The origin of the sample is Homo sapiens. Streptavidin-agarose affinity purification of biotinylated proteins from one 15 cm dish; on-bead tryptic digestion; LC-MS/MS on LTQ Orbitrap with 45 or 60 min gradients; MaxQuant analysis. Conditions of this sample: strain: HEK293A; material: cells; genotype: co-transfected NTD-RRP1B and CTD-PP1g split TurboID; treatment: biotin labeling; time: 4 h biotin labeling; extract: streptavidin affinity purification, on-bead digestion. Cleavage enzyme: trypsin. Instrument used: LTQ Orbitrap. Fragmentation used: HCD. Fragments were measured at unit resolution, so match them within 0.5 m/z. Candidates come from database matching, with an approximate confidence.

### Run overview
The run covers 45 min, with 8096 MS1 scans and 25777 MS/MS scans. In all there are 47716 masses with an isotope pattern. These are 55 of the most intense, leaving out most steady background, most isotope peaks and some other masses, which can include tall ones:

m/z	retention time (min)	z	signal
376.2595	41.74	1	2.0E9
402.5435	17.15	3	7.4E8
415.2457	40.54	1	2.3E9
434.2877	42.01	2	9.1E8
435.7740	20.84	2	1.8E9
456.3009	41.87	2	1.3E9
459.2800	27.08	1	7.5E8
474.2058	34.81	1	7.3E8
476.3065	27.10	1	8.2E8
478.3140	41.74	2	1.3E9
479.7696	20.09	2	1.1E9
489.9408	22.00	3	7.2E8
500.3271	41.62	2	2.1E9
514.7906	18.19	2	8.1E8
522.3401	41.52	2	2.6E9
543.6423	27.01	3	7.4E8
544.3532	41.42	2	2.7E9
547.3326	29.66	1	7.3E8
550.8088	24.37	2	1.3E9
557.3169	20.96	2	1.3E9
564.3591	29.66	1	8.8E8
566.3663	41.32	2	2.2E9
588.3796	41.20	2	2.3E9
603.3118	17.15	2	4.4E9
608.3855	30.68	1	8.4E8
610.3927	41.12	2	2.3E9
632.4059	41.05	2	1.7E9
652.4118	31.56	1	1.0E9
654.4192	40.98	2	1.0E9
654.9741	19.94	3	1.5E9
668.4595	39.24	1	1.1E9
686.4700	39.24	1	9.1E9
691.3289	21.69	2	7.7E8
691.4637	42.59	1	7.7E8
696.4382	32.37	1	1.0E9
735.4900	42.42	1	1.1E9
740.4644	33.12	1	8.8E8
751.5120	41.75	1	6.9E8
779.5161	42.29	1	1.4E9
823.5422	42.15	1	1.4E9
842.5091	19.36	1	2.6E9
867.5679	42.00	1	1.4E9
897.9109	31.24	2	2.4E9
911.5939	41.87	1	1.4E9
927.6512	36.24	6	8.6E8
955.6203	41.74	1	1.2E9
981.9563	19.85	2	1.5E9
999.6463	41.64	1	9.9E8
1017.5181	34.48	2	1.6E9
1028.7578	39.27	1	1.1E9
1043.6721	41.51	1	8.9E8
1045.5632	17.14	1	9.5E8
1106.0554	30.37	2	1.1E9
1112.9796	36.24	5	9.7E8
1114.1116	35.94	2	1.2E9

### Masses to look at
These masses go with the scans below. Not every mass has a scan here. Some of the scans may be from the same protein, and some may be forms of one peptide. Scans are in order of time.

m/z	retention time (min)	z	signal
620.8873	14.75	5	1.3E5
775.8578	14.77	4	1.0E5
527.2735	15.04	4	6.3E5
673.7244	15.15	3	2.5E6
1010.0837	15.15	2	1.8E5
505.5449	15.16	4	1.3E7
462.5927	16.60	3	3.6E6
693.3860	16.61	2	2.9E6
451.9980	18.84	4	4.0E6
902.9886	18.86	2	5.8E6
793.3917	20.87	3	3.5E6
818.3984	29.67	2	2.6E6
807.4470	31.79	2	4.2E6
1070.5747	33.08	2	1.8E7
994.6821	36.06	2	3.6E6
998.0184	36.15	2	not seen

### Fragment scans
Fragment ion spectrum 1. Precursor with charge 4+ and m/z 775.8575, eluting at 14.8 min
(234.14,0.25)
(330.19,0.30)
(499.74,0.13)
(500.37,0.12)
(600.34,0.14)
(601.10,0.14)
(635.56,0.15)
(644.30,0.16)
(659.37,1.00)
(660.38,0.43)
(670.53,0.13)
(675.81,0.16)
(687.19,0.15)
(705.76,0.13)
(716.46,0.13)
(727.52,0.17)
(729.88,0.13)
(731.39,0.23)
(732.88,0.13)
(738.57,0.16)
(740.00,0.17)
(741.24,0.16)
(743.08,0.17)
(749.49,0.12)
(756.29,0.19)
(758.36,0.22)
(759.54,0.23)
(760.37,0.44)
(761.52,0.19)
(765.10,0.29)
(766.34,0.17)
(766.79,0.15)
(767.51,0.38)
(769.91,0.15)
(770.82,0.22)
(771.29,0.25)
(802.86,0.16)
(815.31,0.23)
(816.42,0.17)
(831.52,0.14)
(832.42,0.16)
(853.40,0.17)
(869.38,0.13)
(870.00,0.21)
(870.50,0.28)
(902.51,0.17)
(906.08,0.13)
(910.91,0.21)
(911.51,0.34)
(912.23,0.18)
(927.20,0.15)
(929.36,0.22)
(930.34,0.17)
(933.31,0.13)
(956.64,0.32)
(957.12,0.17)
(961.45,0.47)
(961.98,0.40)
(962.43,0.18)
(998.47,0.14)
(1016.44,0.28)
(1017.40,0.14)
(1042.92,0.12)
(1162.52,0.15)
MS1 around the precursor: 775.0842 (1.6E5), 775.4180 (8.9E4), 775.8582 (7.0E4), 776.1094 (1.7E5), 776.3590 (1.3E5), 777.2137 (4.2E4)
Peak labels: {"y2": 234.14, "y6^2": 330.19, "b5": 600.34, "y6": 659.37, "y6 M+1": 660.38, "b7": 758.36, "y15^2": 759.54, "y7": 760.37, "y7 M+1": 761.52, "y16^2": 802.86, "b8": 815.31, "y8": 831.52, "y17^2": 853.40, "b17^2": 869.38, "y18^2": 910.91, "b9": 929.36, "b18^2": 933.31, "b28^3": 956.64, "y19^2": 961.45, "b10": 1016.44, "b10 M+1": 1017.40, "y20^2": 1042.92}
First choice: EGREQGTGNSYTDTSGPKETSSATPGRDSK, 0.99
From: AF4/FMR2 family member 4 (AFF4, Q9UHB7)

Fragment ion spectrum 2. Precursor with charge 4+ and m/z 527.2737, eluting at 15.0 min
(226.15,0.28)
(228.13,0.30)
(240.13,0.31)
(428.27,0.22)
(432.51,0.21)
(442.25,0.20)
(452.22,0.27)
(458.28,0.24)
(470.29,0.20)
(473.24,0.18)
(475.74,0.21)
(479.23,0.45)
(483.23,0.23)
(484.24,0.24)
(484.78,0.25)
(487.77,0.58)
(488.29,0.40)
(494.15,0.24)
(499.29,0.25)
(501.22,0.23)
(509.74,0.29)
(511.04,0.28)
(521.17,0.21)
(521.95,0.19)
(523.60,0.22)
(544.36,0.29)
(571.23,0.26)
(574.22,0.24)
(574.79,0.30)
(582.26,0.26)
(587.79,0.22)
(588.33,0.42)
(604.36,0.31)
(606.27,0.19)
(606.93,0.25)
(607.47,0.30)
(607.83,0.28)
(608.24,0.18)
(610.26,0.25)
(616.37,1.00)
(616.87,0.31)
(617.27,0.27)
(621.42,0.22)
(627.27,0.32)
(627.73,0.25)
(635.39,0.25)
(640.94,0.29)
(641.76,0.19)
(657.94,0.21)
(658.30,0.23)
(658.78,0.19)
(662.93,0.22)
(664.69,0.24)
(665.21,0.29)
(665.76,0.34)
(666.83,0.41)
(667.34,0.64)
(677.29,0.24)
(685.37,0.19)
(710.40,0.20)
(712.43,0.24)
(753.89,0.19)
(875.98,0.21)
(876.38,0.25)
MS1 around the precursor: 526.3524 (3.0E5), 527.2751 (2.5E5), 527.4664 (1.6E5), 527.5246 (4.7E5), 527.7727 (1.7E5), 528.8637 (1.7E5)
Peak labels: {"b2": 228.13, "y3": 428.27, "y8^2": 487.77, "y9^2": 544.36, "b5-H2O": 582.26, "y10^2": 587.79, "y11^2": 616.37, "y17^3": 627.27, "y12^2": 666.83, "y5": 685.37, "y13^2": 710.40, "y14^2": 753.89, "y16^2": 875.98}
First choice: VQKDESSTGSLAMSTRPRR, 0.99
From: Nucleolar protein 8 (NOL8, Q76FK4)

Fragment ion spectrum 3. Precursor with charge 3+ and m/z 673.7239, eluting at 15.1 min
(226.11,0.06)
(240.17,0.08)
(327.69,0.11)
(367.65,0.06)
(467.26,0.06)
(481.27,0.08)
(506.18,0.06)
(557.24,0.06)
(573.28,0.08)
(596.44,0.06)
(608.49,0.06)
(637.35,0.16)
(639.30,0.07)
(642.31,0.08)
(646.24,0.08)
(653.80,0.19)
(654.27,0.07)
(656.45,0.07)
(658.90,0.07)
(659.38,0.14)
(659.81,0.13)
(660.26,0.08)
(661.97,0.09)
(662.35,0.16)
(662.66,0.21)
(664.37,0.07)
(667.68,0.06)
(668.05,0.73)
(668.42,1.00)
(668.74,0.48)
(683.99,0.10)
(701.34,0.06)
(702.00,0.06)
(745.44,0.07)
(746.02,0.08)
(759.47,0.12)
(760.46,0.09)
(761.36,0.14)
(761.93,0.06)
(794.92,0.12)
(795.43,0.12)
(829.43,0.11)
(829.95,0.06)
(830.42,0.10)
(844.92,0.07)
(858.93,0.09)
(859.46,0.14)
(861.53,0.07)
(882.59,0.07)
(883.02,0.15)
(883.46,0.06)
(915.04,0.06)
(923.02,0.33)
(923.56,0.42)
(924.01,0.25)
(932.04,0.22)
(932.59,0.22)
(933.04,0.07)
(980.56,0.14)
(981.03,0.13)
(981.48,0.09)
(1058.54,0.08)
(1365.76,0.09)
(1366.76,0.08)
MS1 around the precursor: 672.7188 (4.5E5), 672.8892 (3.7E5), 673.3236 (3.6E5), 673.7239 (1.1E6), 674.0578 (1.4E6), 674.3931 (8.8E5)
Peak labels: {"b5^2": 327.69, "b8^2 or b4-NH3": 481.27, "y5": 573.28, "b5-NH3": 637.35, "b5": 654.27, "b11^2": 659.81, "p-H2O^3": 668.05, "y6": 701.34, "b13^2": 759.47, "y13^2": 761.36, "b14^2": 794.92, "y7": 829.43, "b15^2": 859.46, "y15^2": 882.59, "b16^2": 923.02, "y16^2": 932.04, "y9": 1058.54, "y12": 1365.76, "y12 M+1": 1366.76}
First choice: RVIERPPLTQQQAAQKR, 0.99
From: Nucleolar protein 8 (NOL8, Q76FK4)

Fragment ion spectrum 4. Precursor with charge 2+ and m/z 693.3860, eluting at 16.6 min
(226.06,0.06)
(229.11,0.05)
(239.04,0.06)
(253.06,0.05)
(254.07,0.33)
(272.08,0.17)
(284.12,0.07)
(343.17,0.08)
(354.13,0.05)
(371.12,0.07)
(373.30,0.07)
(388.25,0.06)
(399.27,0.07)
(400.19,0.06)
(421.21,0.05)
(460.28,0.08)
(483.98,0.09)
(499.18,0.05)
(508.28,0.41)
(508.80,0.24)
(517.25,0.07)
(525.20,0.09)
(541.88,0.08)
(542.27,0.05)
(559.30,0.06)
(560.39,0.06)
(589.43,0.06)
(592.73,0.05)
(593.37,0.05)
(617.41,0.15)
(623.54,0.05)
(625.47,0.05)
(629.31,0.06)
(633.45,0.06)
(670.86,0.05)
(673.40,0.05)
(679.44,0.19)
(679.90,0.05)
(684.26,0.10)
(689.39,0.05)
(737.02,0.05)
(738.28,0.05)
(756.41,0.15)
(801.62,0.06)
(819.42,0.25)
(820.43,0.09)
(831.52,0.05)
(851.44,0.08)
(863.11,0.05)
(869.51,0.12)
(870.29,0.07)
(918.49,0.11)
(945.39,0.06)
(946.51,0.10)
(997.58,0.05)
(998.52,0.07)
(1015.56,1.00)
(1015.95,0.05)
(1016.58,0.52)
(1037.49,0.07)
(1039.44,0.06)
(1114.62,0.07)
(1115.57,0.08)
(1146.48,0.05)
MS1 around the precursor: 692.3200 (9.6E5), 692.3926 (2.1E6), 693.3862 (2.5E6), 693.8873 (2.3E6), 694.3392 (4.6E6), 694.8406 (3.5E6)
Peak labels: {"b3-H2O": 254.07, "b3": 272.08, "a4": 343.17, "b4": 371.12, "y3": 388.25, "y9^2": 508.28, "y5": 617.41, "p-H2O^2": 684.26, "y7": 819.42, "y7 M+1": 820.43, "y8": 918.49, "y9-H2O": 997.58, "y9": 1015.56, "y10": 1114.62}
First choice: SSPVPVSDTQKLK, 0.99
From: Nucleolar protein 8 (NOL8, Q76FK4)

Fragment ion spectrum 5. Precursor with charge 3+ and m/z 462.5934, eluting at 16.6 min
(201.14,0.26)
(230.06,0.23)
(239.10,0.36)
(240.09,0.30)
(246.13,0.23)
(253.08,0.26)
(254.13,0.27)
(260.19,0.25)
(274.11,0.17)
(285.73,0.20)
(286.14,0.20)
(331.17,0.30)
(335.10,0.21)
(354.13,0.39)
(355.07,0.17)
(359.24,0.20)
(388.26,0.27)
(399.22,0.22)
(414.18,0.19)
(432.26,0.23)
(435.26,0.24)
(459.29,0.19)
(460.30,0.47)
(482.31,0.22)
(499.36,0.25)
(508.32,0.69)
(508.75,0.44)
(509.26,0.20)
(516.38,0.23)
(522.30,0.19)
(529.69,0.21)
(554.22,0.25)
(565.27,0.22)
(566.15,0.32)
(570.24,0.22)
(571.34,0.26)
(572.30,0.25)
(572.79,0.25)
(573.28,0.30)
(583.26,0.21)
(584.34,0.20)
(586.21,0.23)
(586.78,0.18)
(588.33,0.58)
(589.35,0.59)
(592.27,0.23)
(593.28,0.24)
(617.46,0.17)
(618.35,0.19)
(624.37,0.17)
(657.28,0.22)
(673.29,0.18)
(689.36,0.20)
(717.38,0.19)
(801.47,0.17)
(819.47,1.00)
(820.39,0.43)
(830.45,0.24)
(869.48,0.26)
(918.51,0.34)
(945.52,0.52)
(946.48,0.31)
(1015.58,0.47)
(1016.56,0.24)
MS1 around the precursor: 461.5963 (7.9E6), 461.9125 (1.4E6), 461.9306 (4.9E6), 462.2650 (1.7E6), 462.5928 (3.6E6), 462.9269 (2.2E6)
The same neutral mass as scan 4, in a different charge state and at about the same time. Recurring here: that scan's y3, y5, y7, y8, y9 and y9^2.
Peak labels: {"b3-H2O": 254.13, "y2": 260.19, "y7^3": 274.11, "y3": 388.26, "y4-NH3 or y9-H2O^2": 499.36, "y9^2": 508.32, "y4": 516.38, "y5": 617.46, "y7": 819.47, "y7 M+1": 820.39, "y8": 918.51, "y9": 1015.58, "y9 M+1": 1016.56}
First choice: SSPVPVSDTQKLK, 0.99
From: Nucleolar protein 8 (NOL8, Q76FK4)

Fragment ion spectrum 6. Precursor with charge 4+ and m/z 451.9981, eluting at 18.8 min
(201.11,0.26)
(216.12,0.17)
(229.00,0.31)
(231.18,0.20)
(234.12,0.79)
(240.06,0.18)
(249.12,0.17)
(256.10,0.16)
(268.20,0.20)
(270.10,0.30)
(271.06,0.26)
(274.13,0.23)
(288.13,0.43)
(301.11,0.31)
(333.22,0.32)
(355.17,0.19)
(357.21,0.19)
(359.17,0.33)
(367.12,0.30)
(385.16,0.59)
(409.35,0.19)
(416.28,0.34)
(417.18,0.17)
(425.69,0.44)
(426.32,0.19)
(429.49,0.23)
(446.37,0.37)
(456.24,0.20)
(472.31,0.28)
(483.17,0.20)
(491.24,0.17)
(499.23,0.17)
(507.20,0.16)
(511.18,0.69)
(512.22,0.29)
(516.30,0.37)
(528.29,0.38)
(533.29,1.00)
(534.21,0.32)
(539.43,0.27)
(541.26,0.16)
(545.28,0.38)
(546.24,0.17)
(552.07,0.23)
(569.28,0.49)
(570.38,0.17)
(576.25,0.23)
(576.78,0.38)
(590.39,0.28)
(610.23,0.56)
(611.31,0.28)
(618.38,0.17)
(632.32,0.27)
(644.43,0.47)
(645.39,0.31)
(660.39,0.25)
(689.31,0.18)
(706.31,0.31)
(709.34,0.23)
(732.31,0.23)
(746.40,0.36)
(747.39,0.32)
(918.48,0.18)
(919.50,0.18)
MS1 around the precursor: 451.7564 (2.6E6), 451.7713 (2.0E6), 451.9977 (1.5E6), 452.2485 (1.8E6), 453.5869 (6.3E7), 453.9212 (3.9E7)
Peak labels: {"y2-H2O": 216.12, "y2": 234.12, "b3": 268.20, "y3": 333.22, "b5": 426.32, "y8^2": 499.23, "y9^2 or b11-H2O^2": 528.29, "y10^2": 576.78, "y5": 618.38, "y6": 732.31}
First choice: AVPGTEVPGHKNWVVSK, 0.99
From: Nucleolar protein 8 (NOL8, Q76FK4)

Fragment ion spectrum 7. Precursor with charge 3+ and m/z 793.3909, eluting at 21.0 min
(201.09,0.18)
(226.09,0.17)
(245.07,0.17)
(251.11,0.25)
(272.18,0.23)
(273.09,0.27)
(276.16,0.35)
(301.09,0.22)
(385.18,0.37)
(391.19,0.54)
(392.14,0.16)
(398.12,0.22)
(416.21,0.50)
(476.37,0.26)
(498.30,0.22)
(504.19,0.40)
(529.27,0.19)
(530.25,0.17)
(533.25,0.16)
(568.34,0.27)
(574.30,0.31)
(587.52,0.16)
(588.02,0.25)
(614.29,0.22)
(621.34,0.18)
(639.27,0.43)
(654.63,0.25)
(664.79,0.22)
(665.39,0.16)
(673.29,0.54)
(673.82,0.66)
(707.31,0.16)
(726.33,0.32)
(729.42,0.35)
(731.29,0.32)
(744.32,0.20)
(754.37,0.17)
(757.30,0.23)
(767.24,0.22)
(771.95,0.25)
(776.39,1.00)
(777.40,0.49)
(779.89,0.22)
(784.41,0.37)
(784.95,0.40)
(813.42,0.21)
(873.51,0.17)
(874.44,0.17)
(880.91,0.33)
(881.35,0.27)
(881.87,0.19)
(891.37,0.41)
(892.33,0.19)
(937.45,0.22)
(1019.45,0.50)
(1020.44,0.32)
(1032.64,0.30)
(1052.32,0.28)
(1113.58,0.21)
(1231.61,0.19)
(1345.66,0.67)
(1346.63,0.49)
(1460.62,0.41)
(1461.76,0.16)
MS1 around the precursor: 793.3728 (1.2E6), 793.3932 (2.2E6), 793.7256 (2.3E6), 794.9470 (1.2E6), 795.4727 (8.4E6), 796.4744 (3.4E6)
Peak labels: {"b2": 276.16, "b3": 391.19, "b3 M+1": 392.14, "b4": 504.19, "y4": 568.34, "y9^2": 574.30, "y5-H2O": 621.34, "y5": 639.27, "y11-NH3^2 or y11-H2O^2": 664.79, "y11^2": 673.82, "y12^2": 731.29, "y18^3 or b12^2": 744.32, "b6": 754.37, "y6": 776.39, "y6 M+1": 777.40, "y14^2": 880.91, "y7": 891.37, "y7 M+1": 892.33, "y15^2": 937.45, "y8": 1019.45, "y8 M+1": 1020.44, "b8": 1032.64, "y11": 1345.66, "y11 M+1": 1346.63, "y12": 1460.62, "y12 M+1": 1461.76}
First choice: FKDIIHYDPTKQDHATYER with an M+1 precursor, 0.99
From: Nucleolar protein 8 (NOL8, Q76FK4)

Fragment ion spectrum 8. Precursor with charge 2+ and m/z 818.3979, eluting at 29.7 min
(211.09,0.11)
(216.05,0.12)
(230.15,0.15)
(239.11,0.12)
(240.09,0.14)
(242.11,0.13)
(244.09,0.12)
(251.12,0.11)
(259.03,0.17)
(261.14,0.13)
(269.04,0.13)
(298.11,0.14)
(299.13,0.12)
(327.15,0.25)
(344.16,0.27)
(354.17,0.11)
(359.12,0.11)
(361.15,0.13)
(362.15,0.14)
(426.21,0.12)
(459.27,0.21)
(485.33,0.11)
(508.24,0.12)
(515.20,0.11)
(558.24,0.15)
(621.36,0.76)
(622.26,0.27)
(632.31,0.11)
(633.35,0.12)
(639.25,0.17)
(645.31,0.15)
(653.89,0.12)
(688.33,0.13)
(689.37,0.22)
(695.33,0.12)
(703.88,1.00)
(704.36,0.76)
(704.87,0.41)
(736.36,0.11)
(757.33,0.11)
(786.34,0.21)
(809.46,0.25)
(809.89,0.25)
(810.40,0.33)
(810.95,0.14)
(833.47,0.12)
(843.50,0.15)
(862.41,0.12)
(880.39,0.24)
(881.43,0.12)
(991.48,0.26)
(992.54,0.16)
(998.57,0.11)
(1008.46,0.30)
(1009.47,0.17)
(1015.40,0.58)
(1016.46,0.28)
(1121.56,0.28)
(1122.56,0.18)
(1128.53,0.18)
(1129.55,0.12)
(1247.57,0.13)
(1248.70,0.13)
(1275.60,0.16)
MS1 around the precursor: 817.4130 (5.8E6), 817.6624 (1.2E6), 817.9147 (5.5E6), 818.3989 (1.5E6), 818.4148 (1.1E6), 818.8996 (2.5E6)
Peak labels: {"b2": 230.15, "y2-NH3": 344.16, "b3": 359.12, "y2": 361.15, "y3": 508.24, "b4": 515.20, "y4": 621.36, "y4 M+1": 622.26, "y11^2": 703.88, "y5": 736.36, "p-H2O^2": 809.46, "y7-H2O": 862.41, "y7": 880.39, "y7 M+1": 881.43, "y8-NH3": 991.48, "y8-NH3 M+1": 992.54, "y8": 1008.46, "y8 M+1": 1009.47, "b9": 1015.40, "b9 M+1": 1016.46, "y9": 1121.56, "y9 M+1": 1122.56, "b10": 1128.53, "b10 M+1": 1129.55, "a11": 1247.57, "b11": 1275.60}
First choice: NDERLQGSDLFWR, 0.99
From: Nucleolar protein 8 (NOL8, Q76FK4)

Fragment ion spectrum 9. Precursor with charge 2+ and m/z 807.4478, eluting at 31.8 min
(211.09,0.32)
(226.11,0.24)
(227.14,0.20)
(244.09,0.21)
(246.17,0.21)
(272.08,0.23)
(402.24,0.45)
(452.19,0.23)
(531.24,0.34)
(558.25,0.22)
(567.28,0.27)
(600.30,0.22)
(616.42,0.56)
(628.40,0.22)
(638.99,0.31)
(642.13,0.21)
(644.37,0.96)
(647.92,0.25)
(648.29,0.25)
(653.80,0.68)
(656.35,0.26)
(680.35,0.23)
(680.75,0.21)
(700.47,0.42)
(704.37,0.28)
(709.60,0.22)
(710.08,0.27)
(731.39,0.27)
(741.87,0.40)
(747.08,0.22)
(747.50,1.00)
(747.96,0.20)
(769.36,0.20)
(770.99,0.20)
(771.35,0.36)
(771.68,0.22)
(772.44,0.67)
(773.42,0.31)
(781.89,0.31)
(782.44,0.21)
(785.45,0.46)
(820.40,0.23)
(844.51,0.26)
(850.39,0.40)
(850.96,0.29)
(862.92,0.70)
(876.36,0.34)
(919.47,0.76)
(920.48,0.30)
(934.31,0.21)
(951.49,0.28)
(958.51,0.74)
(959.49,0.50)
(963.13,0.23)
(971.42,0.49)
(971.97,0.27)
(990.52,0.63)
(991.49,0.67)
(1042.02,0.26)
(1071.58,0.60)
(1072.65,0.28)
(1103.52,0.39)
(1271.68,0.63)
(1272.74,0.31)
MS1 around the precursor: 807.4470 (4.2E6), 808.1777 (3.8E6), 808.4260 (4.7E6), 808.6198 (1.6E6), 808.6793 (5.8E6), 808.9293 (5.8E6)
Peak labels: {"a3": 272.08, "y10^2 or b11^2": 600.30, "y5": 616.42, "a6": 628.40, "b6": 656.35, "y6": 731.39, "y7": 844.51, "y8": 958.51, "y8 M+1": 959.49, "y9": 1071.58, "y9 M+1": 1072.65}
First choice: ADLDKLNIDSIIQR, 0.90
From: Serine/threonine-protein phosphatase PP1-gamma catalytic subunit (PPP1CC, P36873)

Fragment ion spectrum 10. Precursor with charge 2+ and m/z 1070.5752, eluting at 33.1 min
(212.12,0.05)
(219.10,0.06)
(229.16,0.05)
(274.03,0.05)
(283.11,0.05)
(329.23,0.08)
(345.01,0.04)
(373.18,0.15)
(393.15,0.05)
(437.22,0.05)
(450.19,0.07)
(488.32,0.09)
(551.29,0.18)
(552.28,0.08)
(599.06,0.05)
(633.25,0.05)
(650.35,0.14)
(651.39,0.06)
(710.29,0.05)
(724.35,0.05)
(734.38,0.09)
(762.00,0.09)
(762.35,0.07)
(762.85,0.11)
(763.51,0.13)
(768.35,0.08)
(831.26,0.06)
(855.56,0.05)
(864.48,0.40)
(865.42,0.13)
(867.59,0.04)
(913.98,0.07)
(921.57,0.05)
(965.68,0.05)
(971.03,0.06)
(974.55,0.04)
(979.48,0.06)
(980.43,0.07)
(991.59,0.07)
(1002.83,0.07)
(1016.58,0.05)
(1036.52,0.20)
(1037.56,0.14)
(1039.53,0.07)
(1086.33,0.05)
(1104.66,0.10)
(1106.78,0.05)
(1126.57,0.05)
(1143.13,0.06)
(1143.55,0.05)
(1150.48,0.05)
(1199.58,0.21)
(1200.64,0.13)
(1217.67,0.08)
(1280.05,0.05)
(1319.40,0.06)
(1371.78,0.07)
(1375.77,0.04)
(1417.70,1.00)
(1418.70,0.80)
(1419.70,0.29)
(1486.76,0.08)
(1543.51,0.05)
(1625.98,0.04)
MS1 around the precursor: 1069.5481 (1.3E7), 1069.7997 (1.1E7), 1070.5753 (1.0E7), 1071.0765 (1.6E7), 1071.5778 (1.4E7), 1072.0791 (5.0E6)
Peak labels: none
First choice: unassigned

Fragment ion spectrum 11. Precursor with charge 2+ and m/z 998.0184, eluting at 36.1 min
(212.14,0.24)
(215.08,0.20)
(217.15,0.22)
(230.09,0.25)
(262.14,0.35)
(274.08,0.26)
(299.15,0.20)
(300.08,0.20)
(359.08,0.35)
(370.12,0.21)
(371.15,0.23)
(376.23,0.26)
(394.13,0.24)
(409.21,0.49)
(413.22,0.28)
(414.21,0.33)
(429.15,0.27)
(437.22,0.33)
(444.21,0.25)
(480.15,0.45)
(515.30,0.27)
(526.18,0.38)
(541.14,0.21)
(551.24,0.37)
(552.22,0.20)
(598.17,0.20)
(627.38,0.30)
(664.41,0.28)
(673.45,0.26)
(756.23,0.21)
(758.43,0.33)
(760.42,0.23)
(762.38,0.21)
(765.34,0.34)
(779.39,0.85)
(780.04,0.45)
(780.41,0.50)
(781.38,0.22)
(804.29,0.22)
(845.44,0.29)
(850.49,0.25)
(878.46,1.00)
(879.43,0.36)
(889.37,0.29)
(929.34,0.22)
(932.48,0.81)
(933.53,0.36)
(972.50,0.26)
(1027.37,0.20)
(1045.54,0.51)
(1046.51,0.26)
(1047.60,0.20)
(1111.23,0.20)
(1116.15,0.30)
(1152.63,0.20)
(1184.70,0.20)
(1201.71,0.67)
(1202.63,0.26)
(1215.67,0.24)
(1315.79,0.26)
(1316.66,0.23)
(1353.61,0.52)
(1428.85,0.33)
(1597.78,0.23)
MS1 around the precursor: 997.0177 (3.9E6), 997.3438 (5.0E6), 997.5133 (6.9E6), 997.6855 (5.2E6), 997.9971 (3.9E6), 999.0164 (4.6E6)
Peak labels: none
First choice: unknown

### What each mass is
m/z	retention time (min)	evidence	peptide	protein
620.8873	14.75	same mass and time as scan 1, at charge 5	EGREQGTGNSYTDTSGPKETSSATPGRDSK	AFF4
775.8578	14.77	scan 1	EGREQGTGNSYTDTSGPKETSSATPGRDSK	AFF4
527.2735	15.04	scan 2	VQKDESSTGSLAMSTRPRR	NOL8
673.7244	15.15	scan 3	RVIERPPLTQQQAAQKR	NOL8
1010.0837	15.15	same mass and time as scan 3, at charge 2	RVIERPPLTQQQAAQKR	NOL8
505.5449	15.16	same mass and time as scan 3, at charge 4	RVIERPPLTQQQAAQKR	NOL8
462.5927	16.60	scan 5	SSPVPVSDTQKLK	NOL8
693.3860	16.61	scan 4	SSPVPVSDTQKLK	NOL8
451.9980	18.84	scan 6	AVPGTEVPGHKNWVVSK	NOL8
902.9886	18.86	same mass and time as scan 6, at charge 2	AVPGTEVPGHKNWVVSK	NOL8
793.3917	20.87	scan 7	FKDIIHYDPTKQDHATYER with an M+1 precursor	NOL8
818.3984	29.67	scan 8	NDERLQGSDLFWR	NOL8
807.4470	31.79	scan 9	ADLDKLNIDSIIQR	PPP1CC
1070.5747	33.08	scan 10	unlabelled	-
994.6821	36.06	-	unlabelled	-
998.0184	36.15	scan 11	unlabelled	-

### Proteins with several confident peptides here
- Scans 2, 3, 4, 5, 6, 7 and 8: 6 peptides of Nucleolar protein 8 (NOL8, Q76FK4). These scans cover residues 129-145, 223-257, 267-279, 941-959 and 1119-1131 of its 1167 residues.